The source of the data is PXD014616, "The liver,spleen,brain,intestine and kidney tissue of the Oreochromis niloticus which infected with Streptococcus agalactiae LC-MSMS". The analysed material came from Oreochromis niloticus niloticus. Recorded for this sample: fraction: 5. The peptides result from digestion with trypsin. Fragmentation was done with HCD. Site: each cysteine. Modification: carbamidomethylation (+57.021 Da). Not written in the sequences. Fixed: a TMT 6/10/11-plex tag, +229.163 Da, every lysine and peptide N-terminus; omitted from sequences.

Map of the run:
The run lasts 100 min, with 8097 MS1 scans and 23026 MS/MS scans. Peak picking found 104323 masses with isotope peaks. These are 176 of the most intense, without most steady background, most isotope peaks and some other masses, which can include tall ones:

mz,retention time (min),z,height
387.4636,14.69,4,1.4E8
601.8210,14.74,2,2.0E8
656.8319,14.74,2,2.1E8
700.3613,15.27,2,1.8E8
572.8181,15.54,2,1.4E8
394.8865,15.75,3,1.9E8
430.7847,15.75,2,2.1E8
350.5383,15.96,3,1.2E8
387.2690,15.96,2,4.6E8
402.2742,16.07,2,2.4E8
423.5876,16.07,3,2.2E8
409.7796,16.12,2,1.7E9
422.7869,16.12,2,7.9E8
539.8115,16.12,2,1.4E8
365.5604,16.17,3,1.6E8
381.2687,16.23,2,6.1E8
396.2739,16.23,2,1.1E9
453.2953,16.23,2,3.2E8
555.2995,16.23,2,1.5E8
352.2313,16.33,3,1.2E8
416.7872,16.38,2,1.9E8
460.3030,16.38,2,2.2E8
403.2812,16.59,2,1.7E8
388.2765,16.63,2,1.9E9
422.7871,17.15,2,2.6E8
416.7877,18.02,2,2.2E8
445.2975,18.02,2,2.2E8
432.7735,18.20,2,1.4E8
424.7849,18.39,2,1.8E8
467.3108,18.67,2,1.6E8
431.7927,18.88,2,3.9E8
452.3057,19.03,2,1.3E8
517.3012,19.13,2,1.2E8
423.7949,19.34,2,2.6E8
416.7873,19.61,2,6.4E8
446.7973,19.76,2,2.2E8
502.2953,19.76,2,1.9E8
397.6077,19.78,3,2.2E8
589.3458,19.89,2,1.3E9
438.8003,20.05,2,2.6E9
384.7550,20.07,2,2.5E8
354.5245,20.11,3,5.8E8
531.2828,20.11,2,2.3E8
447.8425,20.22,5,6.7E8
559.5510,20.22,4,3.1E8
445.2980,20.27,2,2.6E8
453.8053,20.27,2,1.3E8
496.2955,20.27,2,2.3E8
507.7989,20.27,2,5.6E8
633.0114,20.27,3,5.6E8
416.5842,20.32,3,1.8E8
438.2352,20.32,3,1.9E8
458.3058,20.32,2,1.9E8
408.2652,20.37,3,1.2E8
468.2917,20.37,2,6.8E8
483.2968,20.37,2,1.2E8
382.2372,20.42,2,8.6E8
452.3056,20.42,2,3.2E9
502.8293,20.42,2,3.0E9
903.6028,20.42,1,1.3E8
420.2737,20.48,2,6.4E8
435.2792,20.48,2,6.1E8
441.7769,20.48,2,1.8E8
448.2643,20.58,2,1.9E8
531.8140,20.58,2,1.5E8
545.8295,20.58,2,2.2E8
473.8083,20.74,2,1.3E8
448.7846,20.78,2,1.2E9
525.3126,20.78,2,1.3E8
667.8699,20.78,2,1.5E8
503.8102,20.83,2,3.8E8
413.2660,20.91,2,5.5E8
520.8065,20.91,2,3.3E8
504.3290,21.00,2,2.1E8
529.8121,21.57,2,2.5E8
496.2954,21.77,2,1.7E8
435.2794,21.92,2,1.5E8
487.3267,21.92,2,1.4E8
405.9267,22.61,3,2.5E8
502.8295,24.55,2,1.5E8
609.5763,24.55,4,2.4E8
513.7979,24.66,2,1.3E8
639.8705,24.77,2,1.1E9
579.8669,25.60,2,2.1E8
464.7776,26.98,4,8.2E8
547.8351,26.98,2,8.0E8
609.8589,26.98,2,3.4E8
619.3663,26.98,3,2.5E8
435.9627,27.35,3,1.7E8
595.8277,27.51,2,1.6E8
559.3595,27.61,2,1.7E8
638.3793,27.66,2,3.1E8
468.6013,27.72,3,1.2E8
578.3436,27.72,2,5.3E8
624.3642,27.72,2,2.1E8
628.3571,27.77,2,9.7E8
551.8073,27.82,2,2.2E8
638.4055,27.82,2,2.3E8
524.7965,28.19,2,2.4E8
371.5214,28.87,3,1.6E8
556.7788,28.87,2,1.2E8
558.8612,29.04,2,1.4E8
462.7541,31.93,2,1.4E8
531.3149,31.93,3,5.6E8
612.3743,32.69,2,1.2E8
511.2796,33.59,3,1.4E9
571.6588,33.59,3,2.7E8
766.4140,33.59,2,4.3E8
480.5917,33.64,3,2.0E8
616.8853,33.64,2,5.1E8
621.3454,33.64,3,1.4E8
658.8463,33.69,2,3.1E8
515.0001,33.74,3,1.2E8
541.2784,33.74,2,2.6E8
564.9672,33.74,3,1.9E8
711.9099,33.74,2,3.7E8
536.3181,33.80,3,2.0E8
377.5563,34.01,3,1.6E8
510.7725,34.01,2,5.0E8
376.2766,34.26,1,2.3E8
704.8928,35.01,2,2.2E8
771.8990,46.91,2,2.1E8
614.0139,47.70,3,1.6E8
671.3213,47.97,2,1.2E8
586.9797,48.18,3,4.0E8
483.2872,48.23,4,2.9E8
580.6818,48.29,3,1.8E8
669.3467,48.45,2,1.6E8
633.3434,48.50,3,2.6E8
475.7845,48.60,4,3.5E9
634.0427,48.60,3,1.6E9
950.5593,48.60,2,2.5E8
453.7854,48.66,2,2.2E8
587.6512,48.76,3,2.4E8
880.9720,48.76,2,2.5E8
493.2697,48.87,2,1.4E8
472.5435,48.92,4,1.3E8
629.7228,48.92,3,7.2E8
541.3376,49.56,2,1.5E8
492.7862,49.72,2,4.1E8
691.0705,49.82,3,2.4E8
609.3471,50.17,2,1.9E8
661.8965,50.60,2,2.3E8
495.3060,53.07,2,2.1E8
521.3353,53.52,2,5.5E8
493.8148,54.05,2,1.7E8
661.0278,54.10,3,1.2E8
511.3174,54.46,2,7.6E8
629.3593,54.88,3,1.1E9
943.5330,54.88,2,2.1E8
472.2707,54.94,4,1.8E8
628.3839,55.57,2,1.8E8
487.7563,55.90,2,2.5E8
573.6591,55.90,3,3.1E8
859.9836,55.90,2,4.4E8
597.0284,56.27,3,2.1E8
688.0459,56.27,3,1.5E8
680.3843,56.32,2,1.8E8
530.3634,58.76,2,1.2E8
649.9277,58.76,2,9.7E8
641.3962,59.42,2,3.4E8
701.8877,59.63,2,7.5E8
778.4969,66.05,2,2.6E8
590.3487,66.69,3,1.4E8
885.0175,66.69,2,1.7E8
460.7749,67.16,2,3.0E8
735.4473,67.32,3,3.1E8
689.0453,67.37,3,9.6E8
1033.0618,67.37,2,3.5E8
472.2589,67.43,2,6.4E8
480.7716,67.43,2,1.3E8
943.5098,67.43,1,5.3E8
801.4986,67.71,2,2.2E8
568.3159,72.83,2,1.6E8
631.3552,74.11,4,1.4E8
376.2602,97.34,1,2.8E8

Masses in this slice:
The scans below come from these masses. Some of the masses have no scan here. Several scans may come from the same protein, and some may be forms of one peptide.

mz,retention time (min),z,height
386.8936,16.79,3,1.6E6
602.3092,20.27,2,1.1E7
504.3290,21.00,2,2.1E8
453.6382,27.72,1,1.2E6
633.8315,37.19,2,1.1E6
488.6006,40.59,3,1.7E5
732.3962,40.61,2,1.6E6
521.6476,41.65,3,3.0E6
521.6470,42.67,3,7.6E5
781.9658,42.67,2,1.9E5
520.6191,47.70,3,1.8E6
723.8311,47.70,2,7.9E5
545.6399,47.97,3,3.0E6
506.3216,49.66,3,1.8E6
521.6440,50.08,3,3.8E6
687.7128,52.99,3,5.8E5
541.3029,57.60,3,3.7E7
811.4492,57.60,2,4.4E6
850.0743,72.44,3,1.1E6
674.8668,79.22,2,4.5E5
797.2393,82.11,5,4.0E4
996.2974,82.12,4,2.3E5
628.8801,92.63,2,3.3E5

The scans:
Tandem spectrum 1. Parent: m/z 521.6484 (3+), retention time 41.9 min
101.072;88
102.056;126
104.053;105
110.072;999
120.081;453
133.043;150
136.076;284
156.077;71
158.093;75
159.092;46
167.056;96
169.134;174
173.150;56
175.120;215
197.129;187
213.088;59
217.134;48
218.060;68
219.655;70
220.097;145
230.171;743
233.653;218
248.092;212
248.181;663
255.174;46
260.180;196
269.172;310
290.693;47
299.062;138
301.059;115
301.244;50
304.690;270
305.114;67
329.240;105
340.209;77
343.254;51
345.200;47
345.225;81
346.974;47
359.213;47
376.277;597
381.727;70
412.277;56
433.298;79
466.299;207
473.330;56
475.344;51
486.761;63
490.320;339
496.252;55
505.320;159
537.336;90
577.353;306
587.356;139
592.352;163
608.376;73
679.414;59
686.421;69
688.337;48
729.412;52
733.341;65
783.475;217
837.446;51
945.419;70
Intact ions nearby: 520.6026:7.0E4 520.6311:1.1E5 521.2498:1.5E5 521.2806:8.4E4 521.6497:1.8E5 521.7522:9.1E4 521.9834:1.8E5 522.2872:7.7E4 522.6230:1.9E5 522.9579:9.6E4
Top hit: VHAAATPVLEGIR
Match probability: 0.99
Source protein: Apolipoprotein A-II (apoa2, I3KGV0)
Identified fragments:
  110.072 immonium H
  230.171 whole tag
  269.172 b3²⁺
  304.690 b4²⁺
  233.653 b2²⁺
  783.475 y7
  175.120 y1
  466.299 b2
  587.356 y5
  102.056 immonium E
  329.240 b1
  537.336 b3
  345.225 y3
  340.209 b5²⁺
  158.093 y1-NH3
  608.376 b4
  381.727 b6-H2O²⁺
  686.421 y6
  679.414 b5
  301.244 a1

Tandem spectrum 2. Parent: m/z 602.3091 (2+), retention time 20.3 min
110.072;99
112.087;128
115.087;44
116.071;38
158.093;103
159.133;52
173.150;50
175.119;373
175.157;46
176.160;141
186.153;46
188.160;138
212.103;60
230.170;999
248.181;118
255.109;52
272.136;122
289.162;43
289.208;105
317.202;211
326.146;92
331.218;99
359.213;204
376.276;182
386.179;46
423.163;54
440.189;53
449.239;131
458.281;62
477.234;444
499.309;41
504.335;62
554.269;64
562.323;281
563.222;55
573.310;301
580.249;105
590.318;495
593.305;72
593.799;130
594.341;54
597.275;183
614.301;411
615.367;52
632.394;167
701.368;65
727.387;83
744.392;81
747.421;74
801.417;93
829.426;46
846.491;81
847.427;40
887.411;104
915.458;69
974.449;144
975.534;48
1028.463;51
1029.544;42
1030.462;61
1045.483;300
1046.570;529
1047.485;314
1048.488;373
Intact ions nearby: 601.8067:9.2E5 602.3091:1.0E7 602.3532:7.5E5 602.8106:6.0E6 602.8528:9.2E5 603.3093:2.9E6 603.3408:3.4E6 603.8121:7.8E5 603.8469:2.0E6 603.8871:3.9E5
Top hit: SCLPGGNNR
Match probability: 0.99
Source protein: Aminopeptidase like 1 (NPEPL1, A0A669DZ18)
Identified fragments:
  230.170 whole tag
  590.318 b3
  477.234 b2
  614.301 y6
  175.119 y1
  562.323 a3
  317.202 b1
  597.275 y6-NH3
  449.239 a2
  593.799 p-NH3²⁺
  112.087 immonium R-NH3
  272.136 y2-NH3
  289.208 a1
  887.411 y8
  158.093 y1-NH3
  801.417 b6
  326.146 int(PGGN)
  727.387 y7
  744.392 b5
  593.305 p-H2O²⁺
  915.458 b7
  212.103 int(PGG)
  440.189 int(PGGNN)
  386.179 y3-NH3
  289.162 y2

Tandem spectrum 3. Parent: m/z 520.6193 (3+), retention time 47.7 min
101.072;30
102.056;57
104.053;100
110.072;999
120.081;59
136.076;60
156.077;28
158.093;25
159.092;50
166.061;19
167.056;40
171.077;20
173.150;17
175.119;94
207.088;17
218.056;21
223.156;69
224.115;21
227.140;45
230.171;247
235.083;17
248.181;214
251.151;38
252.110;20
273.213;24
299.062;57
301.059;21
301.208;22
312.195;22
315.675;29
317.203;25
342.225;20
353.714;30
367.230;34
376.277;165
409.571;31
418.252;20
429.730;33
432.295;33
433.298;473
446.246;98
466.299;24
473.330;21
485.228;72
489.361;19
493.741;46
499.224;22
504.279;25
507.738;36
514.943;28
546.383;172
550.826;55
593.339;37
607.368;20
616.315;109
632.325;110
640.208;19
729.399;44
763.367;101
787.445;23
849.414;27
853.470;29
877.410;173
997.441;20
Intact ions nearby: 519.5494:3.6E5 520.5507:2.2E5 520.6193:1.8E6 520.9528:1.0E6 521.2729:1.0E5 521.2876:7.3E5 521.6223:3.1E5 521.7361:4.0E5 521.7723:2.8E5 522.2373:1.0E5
Top hit: SEWMNHIGK
Match probability: 0.99
Source protein: Pleckstrin homology domain-containing family F member 2 (PLEKHF2, I3KYR3)
Identified fragments:
  110.072 immonium H
  433.298 y2
  230.171 whole tag
  877.410 b5
  546.383 y3
  376.277 y1
  632.325 b3
  763.367 b4
  104.053 immonium M
  446.246 b2
  223.156 int(HI-CO)
  102.056 immonium E
  159.092 immonium W
  251.151 int(HI)
  507.738 b6²⁺
  514.943 p-NH3³⁺
  849.414 a5
  317.203 b1
  499.224 b6-NH3²⁺
  224.115 int(NH-CO)
  418.252 a2
  997.441 b6-NH3
  252.110 int(NH)
  342.225 y4²⁺

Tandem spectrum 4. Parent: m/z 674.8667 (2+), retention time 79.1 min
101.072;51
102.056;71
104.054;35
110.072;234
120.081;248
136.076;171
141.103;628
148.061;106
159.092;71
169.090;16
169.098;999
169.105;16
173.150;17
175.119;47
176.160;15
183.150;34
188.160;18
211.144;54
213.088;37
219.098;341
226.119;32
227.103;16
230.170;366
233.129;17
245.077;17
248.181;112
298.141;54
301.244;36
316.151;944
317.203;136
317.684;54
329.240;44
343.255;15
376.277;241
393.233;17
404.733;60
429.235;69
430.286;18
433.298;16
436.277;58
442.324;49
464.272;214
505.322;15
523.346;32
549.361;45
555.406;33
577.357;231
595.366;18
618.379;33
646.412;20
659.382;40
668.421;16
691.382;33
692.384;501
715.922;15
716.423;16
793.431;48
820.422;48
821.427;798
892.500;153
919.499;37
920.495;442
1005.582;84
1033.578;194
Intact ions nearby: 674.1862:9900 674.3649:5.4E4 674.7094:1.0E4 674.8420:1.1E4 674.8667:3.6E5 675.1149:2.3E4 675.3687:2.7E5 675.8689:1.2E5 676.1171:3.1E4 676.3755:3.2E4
Top hit: SFLDEVLPAE
Match probability: 0.99
Source protein: Apolipoprotein A-II (apoa2, I3KGV0)
Identified fragments:
  169.098 int(PA)
  316.151 y3
  821.427 b5
  141.103 int(PA-CO)
  692.384 b4
  920.495 b6
  230.170 whole tag
  219.098 y2
  120.081 immonium F
  577.357 b3
  464.272 b2
  1033.578 b7
  892.500 a6
  317.203 b1
  148.061 y1
  1005.582 a7
  102.056 immonium E
  429.235 y4
  436.277 a2
  211.144 int(LP)
  298.141 y3-H2O
  793.431 a5
  549.361 a3
  183.150 int(LP-CO)
  245.077 int(DE)

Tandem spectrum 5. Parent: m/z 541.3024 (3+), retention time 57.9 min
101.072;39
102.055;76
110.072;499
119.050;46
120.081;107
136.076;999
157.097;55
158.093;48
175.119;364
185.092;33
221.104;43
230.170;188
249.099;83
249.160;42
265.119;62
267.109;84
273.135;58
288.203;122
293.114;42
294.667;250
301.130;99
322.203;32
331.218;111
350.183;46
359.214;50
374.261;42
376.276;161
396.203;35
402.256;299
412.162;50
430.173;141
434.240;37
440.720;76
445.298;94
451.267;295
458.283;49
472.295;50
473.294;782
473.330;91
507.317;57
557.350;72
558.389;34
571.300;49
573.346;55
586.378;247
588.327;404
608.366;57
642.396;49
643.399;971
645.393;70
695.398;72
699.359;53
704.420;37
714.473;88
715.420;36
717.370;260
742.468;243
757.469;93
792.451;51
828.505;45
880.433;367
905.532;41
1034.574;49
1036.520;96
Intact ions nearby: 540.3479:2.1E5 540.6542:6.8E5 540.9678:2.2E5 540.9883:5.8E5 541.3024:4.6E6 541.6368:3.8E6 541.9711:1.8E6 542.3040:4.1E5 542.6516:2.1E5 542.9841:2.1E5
Top hit: TAALGVYEHYLR
Match probability: 0.99
Source protein: Apolipoprotein A-II (apoa2, I3KGV0)
Identified fragments:
  136.076 immonium Y
  643.399 b5
  473.294 b3
  110.072 immonium H
  588.327 y4
  880.433 y6
  175.119 y1
  402.256 b2
  451.267 y3
  717.370 y5
  294.667 y4²⁺
  586.378 b4
  742.468 b6
  230.170 whole tag
  430.173 int(YEH)
  288.203 y2
  331.218 b1
  301.130 int(HY)
  1036.520 y8
  445.298 a3
  714.473 a6
  267.109 int(EH)
  249.099 int(EH-H2O)
  440.720 y6²⁺
  102.055 immonium E
  265.119 int(YE-CO)
  273.135 int(HY-CO)
  157.097 int(GV)
  699.359 y5-H2O
  412.162 int(YEH-H2O)
  571.300 y4-NH3
  1034.574 b8
  158.093 y1-NH3
  350.183 y5-H2O²⁺
  374.261 a2
  293.114 int(YE)
  905.532 b7
  434.240 y3-NH3

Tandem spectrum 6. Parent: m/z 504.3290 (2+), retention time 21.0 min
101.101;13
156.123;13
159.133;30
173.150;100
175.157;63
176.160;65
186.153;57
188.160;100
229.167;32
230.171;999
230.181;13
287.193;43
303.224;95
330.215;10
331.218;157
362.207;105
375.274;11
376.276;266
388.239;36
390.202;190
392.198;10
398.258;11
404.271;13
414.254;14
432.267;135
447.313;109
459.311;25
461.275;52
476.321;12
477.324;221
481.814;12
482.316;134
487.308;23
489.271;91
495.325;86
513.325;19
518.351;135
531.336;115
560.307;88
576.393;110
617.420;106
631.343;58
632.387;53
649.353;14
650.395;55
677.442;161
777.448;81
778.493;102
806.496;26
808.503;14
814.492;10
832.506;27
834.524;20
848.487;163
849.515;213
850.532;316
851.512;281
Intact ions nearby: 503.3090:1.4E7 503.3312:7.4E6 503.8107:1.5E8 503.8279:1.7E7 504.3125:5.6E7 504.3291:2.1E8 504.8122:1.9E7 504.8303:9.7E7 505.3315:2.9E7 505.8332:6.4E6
Top hit: unassigned

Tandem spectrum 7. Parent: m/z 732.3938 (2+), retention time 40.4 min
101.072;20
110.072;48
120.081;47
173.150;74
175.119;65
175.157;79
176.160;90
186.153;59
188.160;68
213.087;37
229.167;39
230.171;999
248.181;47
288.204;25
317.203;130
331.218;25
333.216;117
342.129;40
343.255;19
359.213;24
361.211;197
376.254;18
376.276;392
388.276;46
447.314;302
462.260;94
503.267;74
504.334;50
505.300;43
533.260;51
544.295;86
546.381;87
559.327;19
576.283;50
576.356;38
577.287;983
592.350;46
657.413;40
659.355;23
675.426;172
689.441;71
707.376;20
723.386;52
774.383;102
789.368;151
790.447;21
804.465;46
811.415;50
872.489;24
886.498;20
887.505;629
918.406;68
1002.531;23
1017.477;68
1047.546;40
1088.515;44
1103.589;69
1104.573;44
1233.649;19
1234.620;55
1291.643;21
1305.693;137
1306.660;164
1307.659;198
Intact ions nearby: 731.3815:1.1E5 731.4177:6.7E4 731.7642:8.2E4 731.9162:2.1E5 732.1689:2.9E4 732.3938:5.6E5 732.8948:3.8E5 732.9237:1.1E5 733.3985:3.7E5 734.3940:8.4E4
Top hit: MTDPDEVAK
Match probability: 0.99
Source protein: Fli-1 proto-oncogene, ETS transcription factor-related sequence (fli1rs, A0A669BV07)
Identified fragments:
  230.171 whole tag
  577.287 b3
  887.505 y6
  376.276 y1
  447.314 y2
  361.211 b1
  675.426 y4
  789.368 b5
  333.216 a1
  462.260 b2
  546.381 y3
  1103.589 y8
  1017.477 b7
  918.406 b6
  723.386 p-H2O²⁺
  1088.515 b8
  657.413 y4-H2O
  342.129 int(PDE)
  213.087 int(DP)
  1002.531 y7
  790.447 y5

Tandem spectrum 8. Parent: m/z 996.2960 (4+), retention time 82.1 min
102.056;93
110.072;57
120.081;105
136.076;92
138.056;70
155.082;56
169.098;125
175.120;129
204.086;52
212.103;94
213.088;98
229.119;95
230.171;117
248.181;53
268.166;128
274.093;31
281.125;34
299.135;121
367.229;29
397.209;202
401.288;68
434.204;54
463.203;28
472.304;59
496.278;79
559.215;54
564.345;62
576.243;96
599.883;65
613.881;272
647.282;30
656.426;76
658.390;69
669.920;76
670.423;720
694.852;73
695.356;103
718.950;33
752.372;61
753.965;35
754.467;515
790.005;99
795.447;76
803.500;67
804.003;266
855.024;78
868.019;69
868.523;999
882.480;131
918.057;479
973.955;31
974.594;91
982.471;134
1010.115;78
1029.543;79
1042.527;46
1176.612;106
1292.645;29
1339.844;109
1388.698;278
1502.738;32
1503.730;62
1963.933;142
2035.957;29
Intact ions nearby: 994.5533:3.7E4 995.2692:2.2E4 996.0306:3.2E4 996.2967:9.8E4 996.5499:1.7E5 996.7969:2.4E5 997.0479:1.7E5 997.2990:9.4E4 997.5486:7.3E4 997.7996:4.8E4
Top hit: LNEKPSVLPAVEVIAPGGSYNPDFFSHQELLR
Match probability: 0.99
Source protein: Ribosome biogenesis protein NOP53 (nop53, I3KIJ5)
Identified fragments:
  868.523 b12²⁺
  670.423 b8²⁺
  754.467 b10²⁺
  918.057 b13²⁺
  1388.698 y11
  613.881 b7²⁺
  804.003 b11²⁺
  397.209 int(PAVE)
  1963.933 y17
  982.471 y17²⁺
  882.480 y7
  175.120 y1
  268.166 int(PAV)
  169.098 int(PA)
  299.135 int(PGGS)
  230.171 whole tag
  1339.844 b8
  1176.612 y9
  120.081 immonium F
  695.356 y11²⁺ isotope
  213.088 int(PD)
  576.243 int(PGGSYN)
  229.119 int(VE)
  212.103 int(NP)
  102.056 immonium E
  136.076 immonium Y
  974.594 b14²⁺
  496.278 int(PAVEV)
  1029.543 y8
  1010.115 b15²⁺
  795.447 y6
  694.852 y11²⁺
  658.390 y5
  401.288 y3
  564.345 b6²⁺
  472.304 b4²⁺
  110.072 immonium H
  155.082 int(PG)
  718.950 b9²⁺
  1502.738 y12
  973.955 y17-NH3²⁺

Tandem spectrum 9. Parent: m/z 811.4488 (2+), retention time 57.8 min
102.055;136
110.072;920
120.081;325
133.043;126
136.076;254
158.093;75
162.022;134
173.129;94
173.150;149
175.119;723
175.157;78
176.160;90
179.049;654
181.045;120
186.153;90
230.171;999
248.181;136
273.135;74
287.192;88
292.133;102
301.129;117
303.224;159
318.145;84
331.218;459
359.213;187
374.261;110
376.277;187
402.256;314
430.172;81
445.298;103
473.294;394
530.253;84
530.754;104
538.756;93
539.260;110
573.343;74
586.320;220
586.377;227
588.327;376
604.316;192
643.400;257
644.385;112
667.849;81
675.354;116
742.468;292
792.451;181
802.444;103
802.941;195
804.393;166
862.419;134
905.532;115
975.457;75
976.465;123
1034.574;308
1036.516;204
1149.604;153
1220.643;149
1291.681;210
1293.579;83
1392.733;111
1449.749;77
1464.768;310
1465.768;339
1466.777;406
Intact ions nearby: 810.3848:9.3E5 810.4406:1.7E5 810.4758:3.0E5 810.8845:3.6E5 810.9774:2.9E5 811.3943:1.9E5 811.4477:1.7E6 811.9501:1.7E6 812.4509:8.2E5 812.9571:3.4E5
The same neutral mass as scan 5, at another charge and at about the same time. The peaks in common include scan 5's b4, b5, b6, b7, b8, y1, y4 and y8.
Top hit: TAALGVYEHYLR
Match probability: 0.99
Source protein: Apolipoprotein A-II (apoa2, I3KGV0)
Identified fragments:
  230.171 whole tag
  110.072 immonium H
  175.119 y1
  331.218 b1
  473.294 b3
  588.327 y4
  402.256 b2
  1034.574 b8
  742.468 b6
  643.400 b5
  136.076 immonium Y
  586.377 b4
  586.320 b9²⁺
  1291.681 y11
  1036.516 y8
  802.941 p-NH3²⁺
  303.224 a1
  1149.604 y9
  1220.643 y10
  102.055 immonium E
  862.419 y6-H2O
  301.129 int(HY)
  905.532 b7
  374.261 a2
  802.444 p-H2O²⁺
  445.298 a3
  667.849 b10²⁺
  430.172 int(YEH)
  158.093 y1-NH3
  273.135 int(HY-CO)

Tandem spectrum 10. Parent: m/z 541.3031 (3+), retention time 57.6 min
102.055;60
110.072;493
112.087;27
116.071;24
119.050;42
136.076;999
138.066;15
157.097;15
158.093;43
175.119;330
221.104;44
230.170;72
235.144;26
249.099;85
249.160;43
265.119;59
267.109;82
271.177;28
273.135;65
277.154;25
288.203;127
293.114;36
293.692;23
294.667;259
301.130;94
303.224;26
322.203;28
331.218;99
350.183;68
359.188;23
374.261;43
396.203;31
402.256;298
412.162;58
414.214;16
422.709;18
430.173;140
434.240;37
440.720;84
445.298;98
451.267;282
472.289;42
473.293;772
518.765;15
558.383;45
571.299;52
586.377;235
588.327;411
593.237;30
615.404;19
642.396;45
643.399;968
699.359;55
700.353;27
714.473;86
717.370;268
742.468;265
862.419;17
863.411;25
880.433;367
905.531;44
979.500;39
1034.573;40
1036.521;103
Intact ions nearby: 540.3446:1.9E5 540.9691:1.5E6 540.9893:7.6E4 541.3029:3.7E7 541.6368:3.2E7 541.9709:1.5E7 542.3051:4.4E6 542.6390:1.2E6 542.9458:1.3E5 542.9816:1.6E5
Same precursor as scan 5 and at about the same time. The peaks in common include that scan's y2, y3, y4, y4²⁺, y5, y6, y6²⁺ and y8.
Top hit: TAALGVYEHYLR
Match probability: 0.99
Source protein: Apolipoprotein A-II (apoa2, I3KGV0)
Identified fragments:
  136.076 immonium Y
  643.399 b5
  473.293 b3
  110.072 immonium H
  588.327 y4
  880.433 y6
  175.119 y1
  402.256 b2
  451.267 y3
  717.370 y5
  742.468 b6
  294.667 y4²⁺
  586.377 b4
  430.173 int(YEH)
  288.203 y2
  1036.521 y8
  331.218 b1
  445.298 a3
  301.130 int(HY)
  714.473 a6
  249.099 int(EH-H2O)
  440.720 y6²⁺
  267.109 int(EH)
  230.170 whole tag
  350.183 y5-H2O²⁺
  273.135 int(HY-CO)
  102.055 immonium E
  265.119 int(YE-CO)
  412.162 int(YEH-H2O)
  699.359 y5-H2O
  571.299 y4-NH3
  558.383 a4
  905.531 b7
  374.261 a2
  158.093 y1-NH3
  249.160 int(YL-CO)
  1034.573 b8
  979.500 y7
  434.240 y3-NH3
  293.114 int(YE)
  593.237 int(YEHY)
  271.177 y2-NH3
  112.087 immonium R-NH3
  303.224 a1
  863.411 y6-NH3
  277.154 int(YL)
  359.188 y5²⁺
  615.404 a5
  862.419 y6-H2O
  414.214 int(HYL)
  518.765 y8²⁺
  157.097 int(GV)

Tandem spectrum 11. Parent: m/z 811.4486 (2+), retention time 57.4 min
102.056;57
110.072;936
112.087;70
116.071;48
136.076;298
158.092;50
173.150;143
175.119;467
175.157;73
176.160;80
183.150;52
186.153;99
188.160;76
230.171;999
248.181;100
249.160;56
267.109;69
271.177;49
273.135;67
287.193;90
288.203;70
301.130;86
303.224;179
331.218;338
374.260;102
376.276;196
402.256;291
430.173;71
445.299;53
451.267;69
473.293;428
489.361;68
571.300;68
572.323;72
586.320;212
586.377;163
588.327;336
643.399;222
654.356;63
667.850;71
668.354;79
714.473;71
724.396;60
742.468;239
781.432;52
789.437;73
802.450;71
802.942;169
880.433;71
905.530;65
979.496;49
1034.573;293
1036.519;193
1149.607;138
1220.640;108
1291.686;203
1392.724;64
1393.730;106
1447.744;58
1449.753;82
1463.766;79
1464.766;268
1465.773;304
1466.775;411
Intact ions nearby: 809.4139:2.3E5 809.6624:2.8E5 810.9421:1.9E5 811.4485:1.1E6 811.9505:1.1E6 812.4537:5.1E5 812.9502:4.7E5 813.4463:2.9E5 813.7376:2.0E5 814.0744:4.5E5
Same precursor as scan 9 and at about the same time. The peaks in common include that scan's b9²⁺, b10²⁺, y1, y4, y8, y9, y10 and y11.
Top hit: TAALGVYEHYLR
Match probability: 0.99
Source protein: Apolipoprotein A-II (apoa2, I3KGV0)
Identified fragments:
  230.171 whole tag
  110.072 immonium H
  175.119 y1
  473.293 b3
  331.218 b1
  588.327 y4
  136.076 immonium Y
  1034.573 b8
  402.256 b2
  742.468 b6
  643.399 b5
  586.320 b9²⁺
  1291.686 y11
  1036.519 y8
  303.224 a1
  802.942 p-NH3²⁺
  586.377 b4
  1149.607 y9
  1220.640 y10
  374.260 a2
  301.130 int(HY)
  668.354 b10²⁺ isotope
  667.850 b10²⁺
  802.450 p-H2O²⁺
  880.433 y6
  430.173 int(YEH)
  714.473 a6
  112.087 immonium R-NH3
  288.203 y2
  451.267 y3
  267.109 int(EH)
  571.300 y4-NH3
  273.135 int(HY-CO)
  905.530 b7
  724.396 b11²⁺
  102.056 immonium E
  445.299 a3
  158.092 y1-NH3
  979.496 y7
  271.177 y2-NH3

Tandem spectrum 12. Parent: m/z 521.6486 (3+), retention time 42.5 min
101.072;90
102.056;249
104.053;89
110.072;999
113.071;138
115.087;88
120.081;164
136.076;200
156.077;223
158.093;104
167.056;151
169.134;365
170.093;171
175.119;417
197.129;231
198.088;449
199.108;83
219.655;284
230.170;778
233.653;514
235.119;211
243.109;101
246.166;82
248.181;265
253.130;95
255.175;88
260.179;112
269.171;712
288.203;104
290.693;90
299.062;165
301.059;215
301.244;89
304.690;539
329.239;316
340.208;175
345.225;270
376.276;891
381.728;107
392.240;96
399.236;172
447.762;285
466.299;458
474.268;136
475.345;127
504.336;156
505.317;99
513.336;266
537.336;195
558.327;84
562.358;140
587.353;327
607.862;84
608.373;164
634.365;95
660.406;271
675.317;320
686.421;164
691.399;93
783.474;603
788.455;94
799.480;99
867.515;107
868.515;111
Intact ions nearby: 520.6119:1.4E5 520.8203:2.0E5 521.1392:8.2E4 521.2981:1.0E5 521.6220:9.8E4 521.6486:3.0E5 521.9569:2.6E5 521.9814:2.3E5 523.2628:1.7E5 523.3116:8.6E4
Same precursor as scan 1. Shared peaks include scan 1's b4, b4²⁺, b5²⁺, y1, y3, y5, y6 and y7.
Top hit: VHAAATPVLEGIR
Match probability: 0.99
Source protein: Apolipoprotein A-II (apoa2, I3KGV0)
Identified fragments:
  110.072 immonium H
  230.170 whole tag
  269.171 b3²⁺
  783.474 y7
  304.690 b4²⁺
  233.653 b2²⁺
  466.299 b2
  175.119 y1
  169.134 int(PV-CO)
  587.353 y5
  329.239 b1
  345.225 y3
  102.056 immonium E
  197.129 int(PV)
  537.336 b3
  340.208 b5²⁺
  608.373 b4
  686.421 y6
  474.268 y4
  381.728 b6-H2O²⁺
  158.093 y1-NH3
  288.203 y2
  392.240 y7²⁺
  301.244 a1
  199.108 int(TP)

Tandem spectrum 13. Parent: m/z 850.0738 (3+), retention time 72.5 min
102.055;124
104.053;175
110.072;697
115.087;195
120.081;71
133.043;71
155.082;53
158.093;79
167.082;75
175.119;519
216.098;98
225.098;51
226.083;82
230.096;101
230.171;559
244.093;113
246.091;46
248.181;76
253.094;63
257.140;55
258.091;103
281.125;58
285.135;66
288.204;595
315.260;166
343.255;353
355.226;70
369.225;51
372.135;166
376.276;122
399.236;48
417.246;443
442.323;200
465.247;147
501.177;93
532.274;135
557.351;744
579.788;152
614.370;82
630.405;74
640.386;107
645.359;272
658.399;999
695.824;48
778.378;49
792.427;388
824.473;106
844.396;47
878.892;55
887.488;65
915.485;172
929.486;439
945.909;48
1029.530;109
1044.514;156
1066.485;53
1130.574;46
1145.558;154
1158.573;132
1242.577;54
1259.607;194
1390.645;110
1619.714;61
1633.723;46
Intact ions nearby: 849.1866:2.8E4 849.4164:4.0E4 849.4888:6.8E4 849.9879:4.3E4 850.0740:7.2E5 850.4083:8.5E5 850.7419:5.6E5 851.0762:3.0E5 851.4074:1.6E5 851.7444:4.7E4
Top hit: IVDTPCNEMNTDHFLDEIR
Match probability: 0.99
Source protein: Aminopeptidase like 1 (NPEPL1, A0A669DZ18)
Identified fragments:
  658.399 b4
  557.351 b3
  110.072 immonium H
  288.204 y2
  230.171 whole tag
  175.119 y1
  417.246 y3
  929.486 y7
  792.427 y6
  343.255 b1
  645.359 y5
  442.323 b2
  1259.607 y10
  104.053 immonium M
  915.485 b6
  315.260 a1
  372.135 int(PCN)
  1044.514 y8
  1145.558 y9
  465.247 y7²⁺
  532.274 y4
  1158.573 b8
  102.055 immonium E
  244.093 int(NE)
  1390.645 y11
  1029.530 b7
  640.386 b4-H2O
  258.091 int(PC)
  230.096 int(PC-CO)
  216.098 int(NT)
  501.177 int(PCNE)
  226.083 int(NE-H2O)
  158.093 y1-NH3
  630.405 a4
  120.081 immonium F
  133.043 immonium C(cam)
  285.135 int(HF)
  887.488 a6
  253.094 int(DH)
  1619.714 b12
  878.892 b13²⁺
  257.140 int(HF-CO)
  1242.577 y10-NH3
  1066.485 b16²⁺
  225.098 int(DH-CO)
  945.909 y15²⁺
  399.236 y3-H2O
  695.824 y11²⁺
  844.396 p-NH3³⁺
  246.091 int(MN)
  1130.574 a8
  1633.723 y13

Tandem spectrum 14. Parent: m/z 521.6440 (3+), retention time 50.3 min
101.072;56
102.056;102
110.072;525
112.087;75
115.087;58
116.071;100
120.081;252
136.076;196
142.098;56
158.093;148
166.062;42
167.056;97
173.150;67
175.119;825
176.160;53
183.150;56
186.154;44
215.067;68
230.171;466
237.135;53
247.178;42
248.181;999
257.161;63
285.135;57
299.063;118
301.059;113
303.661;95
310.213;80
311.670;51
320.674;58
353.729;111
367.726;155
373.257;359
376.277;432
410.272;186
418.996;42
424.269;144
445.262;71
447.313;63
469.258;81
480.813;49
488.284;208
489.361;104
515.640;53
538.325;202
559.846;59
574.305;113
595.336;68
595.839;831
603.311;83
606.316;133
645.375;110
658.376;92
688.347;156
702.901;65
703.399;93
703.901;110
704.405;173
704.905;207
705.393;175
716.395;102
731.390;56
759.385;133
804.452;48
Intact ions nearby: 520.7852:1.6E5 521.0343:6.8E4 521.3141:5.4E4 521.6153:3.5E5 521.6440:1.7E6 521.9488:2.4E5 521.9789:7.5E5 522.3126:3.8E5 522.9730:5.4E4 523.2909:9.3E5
Top hit: not identified
Several fragments fit a peptide of similar m/z: TNENAVVHFFR (3+), giving y1 175.119, b2 445.262, y3 469.258, b3 574.305, y4 606.316, b4 688.347, b5 759.385, y6 804.452

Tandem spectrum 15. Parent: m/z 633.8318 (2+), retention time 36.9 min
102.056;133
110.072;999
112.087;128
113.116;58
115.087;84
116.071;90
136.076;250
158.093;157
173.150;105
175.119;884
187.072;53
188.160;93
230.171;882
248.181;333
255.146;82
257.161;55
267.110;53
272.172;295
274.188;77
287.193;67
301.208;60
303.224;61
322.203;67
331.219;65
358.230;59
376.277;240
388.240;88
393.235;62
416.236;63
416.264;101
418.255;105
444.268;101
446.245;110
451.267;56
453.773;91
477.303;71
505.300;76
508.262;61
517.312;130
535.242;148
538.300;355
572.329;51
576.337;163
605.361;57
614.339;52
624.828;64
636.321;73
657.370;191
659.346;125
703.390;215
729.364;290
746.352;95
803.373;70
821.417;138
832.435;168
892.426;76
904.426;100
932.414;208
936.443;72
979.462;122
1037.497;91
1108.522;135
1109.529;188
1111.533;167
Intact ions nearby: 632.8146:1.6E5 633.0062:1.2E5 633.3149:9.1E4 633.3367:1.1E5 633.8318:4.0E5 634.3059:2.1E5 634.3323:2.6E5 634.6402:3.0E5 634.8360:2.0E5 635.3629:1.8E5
Top hit: TGPEDYSIR
Match probability: 0.99
Source protein: acylglycerol lipase (abhd6, I3IV83)
Identified fragments:
  175.119 y1
  230.171 whole tag
  538.300 y4
  729.364 b5
  136.076 immonium Y
  158.093 y1-NH3
  102.056 immonium E
  112.087 immonium R-NH3
  979.462 b7
  388.240 b2
  892.426 b6
  936.443 y8
  331.219 b1
  624.828 p-H2O²⁺
  303.224 a1
  614.339 b4

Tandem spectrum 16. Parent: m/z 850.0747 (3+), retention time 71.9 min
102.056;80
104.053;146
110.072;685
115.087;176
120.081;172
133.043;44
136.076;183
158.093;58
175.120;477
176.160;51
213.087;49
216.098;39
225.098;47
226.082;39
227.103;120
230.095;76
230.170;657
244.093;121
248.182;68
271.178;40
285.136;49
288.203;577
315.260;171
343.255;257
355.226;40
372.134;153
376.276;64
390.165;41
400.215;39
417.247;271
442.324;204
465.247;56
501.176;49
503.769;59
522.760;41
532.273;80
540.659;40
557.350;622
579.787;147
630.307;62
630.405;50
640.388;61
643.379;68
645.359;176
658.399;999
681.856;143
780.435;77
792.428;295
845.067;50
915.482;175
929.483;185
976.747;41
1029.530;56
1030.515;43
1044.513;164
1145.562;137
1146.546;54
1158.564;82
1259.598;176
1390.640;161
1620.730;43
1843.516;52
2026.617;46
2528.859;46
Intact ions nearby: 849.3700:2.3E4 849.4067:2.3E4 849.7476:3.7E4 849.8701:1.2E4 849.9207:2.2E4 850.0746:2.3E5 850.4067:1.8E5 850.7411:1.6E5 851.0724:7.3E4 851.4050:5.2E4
Same precursor as scan 13. Recurring here: scan 13's y5, y6, y7, y7²⁺, y8, y9, y10 and y11.
Top hit: IVDTPCNEMNTDHFLDEIR
Match probability: 0.99
Source protein: Aminopeptidase like 1 (NPEPL1, A0A669DZ18)
Identified fragments:
  658.399 b4
  110.072 immonium H
  230.170 whole tag
  557.350 b3
  288.203 y2
  175.120 y1
  792.428 y6
  417.247 y3
  343.255 b1
  442.324 b2
  929.483 y7
  1259.598 y10
  645.359 y5
  915.482 b6
  120.081 immonium F
  315.260 a1
  1044.513 y8
  1390.640 y11
  372.134 int(PCN)
  104.053 immonium M
  1145.562 y9
  244.093 int(NE)
  1158.564 b8
  102.056 immonium E
  532.273 y4
  630.307 y10²⁺
  640.388 b4-H2O
  158.093 y1-NH3
  1029.530 b7
  465.247 y7²⁺
  630.405 a4
  285.136 int(HF)
  501.176 int(PCNE)
  133.043 immonium C(cam)
  522.760 y8²⁺
  271.178 y2-NH3
  216.098 int(NT)
  226.082 int(NE-H2O)

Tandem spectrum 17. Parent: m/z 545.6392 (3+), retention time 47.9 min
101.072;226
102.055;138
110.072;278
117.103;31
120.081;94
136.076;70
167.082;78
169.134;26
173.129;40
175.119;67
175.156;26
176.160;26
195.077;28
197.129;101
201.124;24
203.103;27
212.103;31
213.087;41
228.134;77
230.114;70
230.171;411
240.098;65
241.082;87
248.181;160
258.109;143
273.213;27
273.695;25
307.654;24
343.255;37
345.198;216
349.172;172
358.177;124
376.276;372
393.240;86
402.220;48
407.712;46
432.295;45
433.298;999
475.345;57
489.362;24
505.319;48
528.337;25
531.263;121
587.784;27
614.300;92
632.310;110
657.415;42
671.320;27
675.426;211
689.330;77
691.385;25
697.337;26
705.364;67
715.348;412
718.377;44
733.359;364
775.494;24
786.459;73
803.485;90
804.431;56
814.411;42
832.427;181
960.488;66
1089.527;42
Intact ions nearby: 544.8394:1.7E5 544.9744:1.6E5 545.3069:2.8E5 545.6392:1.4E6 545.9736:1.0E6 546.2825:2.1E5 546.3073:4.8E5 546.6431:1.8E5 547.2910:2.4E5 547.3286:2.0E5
Top hit: none found

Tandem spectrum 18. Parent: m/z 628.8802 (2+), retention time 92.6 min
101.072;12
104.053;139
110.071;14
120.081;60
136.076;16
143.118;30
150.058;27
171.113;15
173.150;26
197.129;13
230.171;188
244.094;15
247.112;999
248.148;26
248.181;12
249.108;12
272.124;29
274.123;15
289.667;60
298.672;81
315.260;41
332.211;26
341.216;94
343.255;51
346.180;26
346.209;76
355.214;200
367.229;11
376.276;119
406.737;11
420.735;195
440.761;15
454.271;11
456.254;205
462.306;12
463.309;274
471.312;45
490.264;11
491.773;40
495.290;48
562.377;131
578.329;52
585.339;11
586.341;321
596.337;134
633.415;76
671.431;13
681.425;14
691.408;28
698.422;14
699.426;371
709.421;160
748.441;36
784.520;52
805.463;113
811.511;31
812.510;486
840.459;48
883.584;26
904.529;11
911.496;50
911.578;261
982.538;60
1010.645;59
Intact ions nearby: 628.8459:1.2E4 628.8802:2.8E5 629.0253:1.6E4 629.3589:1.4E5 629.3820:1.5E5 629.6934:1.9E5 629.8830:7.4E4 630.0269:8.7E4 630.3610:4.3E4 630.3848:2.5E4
Top hit: LQDLLVVPM
Match probability: 0.99
Source protein: Vav guanine nucleotide exchange factor 2 (VAV2, A0A669FAP7)
Identified fragments:
  247.112 y2
  812.510 b5
  699.426 b4
  586.341 b3
  911.578 b6
  230.171 whole tag
  104.053 immonium M
  1010.645 b7
  784.520 a5
  343.255 b1
  471.312 b2
  315.260 a1
  150.058 y1
  346.180 y3
  883.584 a6
  244.094 int(QD)
  671.431 a4
  197.129 int(VP)
  101.072 immonium Q

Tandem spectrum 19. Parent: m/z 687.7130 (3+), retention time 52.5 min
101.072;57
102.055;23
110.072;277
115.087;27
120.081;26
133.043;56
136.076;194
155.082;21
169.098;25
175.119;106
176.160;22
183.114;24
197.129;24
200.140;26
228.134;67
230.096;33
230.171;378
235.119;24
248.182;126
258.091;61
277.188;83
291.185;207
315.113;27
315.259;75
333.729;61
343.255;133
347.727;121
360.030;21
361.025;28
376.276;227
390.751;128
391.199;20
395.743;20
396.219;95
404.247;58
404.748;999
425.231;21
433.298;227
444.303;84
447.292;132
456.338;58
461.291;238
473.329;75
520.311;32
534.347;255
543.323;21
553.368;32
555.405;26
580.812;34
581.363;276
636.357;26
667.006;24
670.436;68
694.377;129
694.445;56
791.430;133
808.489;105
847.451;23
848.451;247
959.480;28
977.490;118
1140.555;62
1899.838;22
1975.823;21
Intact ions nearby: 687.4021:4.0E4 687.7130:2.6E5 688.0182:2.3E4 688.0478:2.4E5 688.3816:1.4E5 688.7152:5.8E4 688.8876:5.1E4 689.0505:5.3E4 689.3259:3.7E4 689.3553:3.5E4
Top hit: ITHLNLYEGPCTGK
Match probability: 0.99
Source protein: V-rel avian reticuloendotheliosis viral oncogene homolog B (relb, I3J6Y3)
Identified fragments:
  404.748 b5²⁺
  230.171 whole tag
  110.072 immonium H
  581.363 b3
  534.347 y3
  848.451 y6
  461.291 b6²⁺
  376.276 y1
  433.298 y2
  291.185 b3²⁺
  136.076 immonium Y
  791.430 y5
  343.255 b1
  694.377 y4
  347.727 b4²⁺
  977.490 y7
  808.489 b5
  396.219 y5²⁺
  444.303 b2
  315.259 a1
  228.134 int(LN)
  1140.555 y8
  258.091 int(PC)
  133.043 immonium C(cam)
  694.445 b4
  230.096 int(PC-CO)
  553.368 a3
  959.480 y7-H2O
  315.113 int(GPC)
  200.140 int(LN-CO)
  102.055 immonium E
  155.082 int(GP)
  391.199 int(NLY)
  395.743 b5-H2O²⁺

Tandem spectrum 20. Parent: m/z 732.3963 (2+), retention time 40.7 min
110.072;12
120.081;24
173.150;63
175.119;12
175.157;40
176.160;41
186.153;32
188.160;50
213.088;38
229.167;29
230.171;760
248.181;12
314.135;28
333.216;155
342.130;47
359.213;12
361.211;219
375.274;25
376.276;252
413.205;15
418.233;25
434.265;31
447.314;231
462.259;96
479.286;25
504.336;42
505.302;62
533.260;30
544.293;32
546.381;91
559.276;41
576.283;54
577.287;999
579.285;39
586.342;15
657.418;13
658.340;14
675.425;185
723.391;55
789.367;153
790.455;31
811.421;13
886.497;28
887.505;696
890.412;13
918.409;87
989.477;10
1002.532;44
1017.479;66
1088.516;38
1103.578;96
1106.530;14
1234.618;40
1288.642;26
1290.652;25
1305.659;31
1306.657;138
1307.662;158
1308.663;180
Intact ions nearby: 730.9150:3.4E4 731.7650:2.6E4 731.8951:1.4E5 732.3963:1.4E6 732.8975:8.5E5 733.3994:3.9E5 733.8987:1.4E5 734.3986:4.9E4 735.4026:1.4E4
The same precursor as scan 7 and at about the same time. Recurring here: that scan's y1, y2, y3, y4, y5, y6, y7 and y8.
Top hit: MTDPDEVAK
Match probability: 0.99
Source protein: Fli-1 proto-oncogene, ETS transcription factor-related sequence (fli1rs, A0A669BV07)
Identified fragments:
  577.287 b3
  230.171 whole tag
  887.505 y6
  376.276 y1
  447.314 y2
  361.211 b1
  675.425 y4
  333.216 a1
  789.367 b5
  1103.578 y8
  462.259 b2
  546.381 y3
  918.409 b6
  1017.479 b7
  723.391 p-H2O²⁺
  342.130 int(PDE)
  1002.532 y7
  559.276 b3-H2O
  213.088 int(DP)
  1088.516 b8
  790.455 y5
  434.265 a2
  314.135 int(TDP)
  890.412 a6
  657.418 y4-H2O
  989.477 a7

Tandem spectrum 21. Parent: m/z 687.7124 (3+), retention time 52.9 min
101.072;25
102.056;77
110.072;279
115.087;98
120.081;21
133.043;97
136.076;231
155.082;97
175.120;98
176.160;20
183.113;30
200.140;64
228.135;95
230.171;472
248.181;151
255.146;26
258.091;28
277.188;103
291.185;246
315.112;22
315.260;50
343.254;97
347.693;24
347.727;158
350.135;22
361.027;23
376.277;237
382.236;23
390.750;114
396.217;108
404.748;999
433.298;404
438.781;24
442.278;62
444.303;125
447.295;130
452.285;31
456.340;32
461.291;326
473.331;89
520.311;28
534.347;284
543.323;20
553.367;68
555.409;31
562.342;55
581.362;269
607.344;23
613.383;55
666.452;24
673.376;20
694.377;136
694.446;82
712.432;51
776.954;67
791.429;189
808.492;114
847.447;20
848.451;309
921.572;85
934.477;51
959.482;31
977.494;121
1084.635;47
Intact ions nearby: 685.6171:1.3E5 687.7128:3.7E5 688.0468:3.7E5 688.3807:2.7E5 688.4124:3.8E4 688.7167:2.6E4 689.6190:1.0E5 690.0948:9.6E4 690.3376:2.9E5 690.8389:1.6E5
The same precursor as scan 19 and at about the same time. The peaks in common include that scan's y1, y2, y3, y4, y5, y5²⁺, y6 and y7.
Top hit: ITHLNLYEGPCTGK
Match probability: 0.99
Source protein: V-rel avian reticuloendotheliosis viral oncogene homolog B (relb, I3J6Y3)
Identified fragments:
  404.748 b5²⁺
  230.171 whole tag
  433.298 y2
  461.291 b6²⁺
  848.451 y6
  534.347 y3
  110.072 immonium H
  581.362 b3
  291.185 b3²⁺
  376.277 y1
  136.076 immonium Y
  791.429 y5
  347.727 b4²⁺
  694.377 y4
  444.303 b2
  977.494 y7
  808.492 b5
  396.217 y5²⁺
  155.082 int(GP)
  133.043 immonium C(cam)
  343.254 b1
  228.135 int(LN)
  921.572 b6
  694.446 b4
  102.056 immonium E
  553.367 a3
  200.140 int(LN-CO)
  315.260 a1
  1084.635 b7
  959.482 y7-H2O
  452.285 b6-H2O²⁺
  258.091 int(PC)
  666.452 a4
  347.693 y4²⁺
  607.344 b8²⁺
  315.112 int(GPC)
  350.135 int(YEG)

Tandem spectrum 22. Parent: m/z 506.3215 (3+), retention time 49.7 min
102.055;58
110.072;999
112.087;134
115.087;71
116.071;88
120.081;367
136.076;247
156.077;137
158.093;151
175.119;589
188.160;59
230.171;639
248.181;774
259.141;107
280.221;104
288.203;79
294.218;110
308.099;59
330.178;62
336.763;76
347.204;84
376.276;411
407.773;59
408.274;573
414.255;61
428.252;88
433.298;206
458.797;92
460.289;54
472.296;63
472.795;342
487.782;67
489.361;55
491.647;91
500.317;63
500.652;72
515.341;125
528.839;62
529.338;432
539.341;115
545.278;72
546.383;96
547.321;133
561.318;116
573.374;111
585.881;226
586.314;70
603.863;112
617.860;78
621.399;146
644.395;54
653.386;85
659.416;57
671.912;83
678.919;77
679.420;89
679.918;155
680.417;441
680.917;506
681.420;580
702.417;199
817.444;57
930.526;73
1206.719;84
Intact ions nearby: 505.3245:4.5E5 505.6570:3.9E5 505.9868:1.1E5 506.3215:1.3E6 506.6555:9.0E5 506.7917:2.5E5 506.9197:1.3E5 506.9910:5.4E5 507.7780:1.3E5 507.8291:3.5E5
Top hit: KLDELIATR
Match probability: 0.99
Source protein: Vav guanine nucleotide exchange factor 2 (VAV2, A0A669FAP7)
Identified fragments:
  230.171 whole tag
  175.119 y1
  408.274 b3²⁺
  529.338 b5²⁺
  472.795 b4²⁺
  585.881 b6²⁺
  702.417 y6
  158.093 y1-NH3
  621.399 b7²⁺
  112.087 immonium R-NH3
  573.374 y5
  294.218 b1²⁺
  259.141 y2-NH3
  347.204 y3
  930.526 y8
  500.652 p-H2O³⁺ isotope
  500.317 p-H2O³⁺
  330.178 y3-NH3
  102.055 immonium E
  817.444 y7
  460.289 y4

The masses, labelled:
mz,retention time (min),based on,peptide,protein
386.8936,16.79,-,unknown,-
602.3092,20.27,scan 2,SCLPGGNNR,NPEPL1
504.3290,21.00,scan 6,unknown,-
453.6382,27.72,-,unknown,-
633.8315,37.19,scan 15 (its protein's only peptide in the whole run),TGPEDYSIR,abhd6 (rests on one peptide)
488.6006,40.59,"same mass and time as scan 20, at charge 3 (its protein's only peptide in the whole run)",MTDPDEVAK,fli1rs (rests on one peptide)
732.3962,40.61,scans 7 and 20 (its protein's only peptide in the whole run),MTDPDEVAK,fli1rs (rests on one peptide)
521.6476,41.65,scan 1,VHAAATPVLEGIR,apoa2
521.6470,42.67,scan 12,VHAAATPVLEGIR,apoa2
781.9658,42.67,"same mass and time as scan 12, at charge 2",VHAAATPVLEGIR,apoa2
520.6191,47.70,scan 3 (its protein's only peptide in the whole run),SEWMNHIGK,PLEKHF2 (rests on one peptide)
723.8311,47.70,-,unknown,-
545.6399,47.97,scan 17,unknown,-
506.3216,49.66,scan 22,KLDELIATR,VAV2
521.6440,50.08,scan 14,unknown,-
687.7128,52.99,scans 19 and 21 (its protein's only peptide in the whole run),ITHLNLYEGPCTGK,relb (rests on one peptide)
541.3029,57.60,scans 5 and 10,TAALGVYEHYLR,apoa2
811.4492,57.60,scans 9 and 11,TAALGVYEHYLR,apoa2
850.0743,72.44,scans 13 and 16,IVDTPCNEMNTDHFLDEIR,NPEPL1
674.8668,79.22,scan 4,SFLDEVLPAE,apoa2
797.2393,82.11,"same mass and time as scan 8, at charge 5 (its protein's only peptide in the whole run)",LNEKPSVLPAVEVIAPGGSYNPDFFSHQELLR,nop53 (rests on one peptide)
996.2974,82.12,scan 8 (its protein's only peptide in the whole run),LNEKPSVLPAVEVIAPGGSYNPDFFSHQELLR,nop53 (rests on one peptide)
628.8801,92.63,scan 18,LQDLLVVPM,VAV2

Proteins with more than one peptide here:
- Scans 1, 4, 5, 9, 10, 11 and 12: 3 peptides of Apolipoprotein A-II (apoa2, I3KGV0). These scans cover residues 61-73, 117-128 and 144-153 of its 153 residues.
- Scans 2, 13 and 16: 2 peptides of Aminopeptidase like 1 (NPEPL1, A0A669DZ18). These scans cover residues 101-109 and 184-202 of its 523 residues.
- Scans 18 and 22: 2 peptides of Vav guanine nucleotide exchange factor 2 (VAV2, A0A669FAP7). These scans cover residues 297-305 and 326-334 of its 893 residues.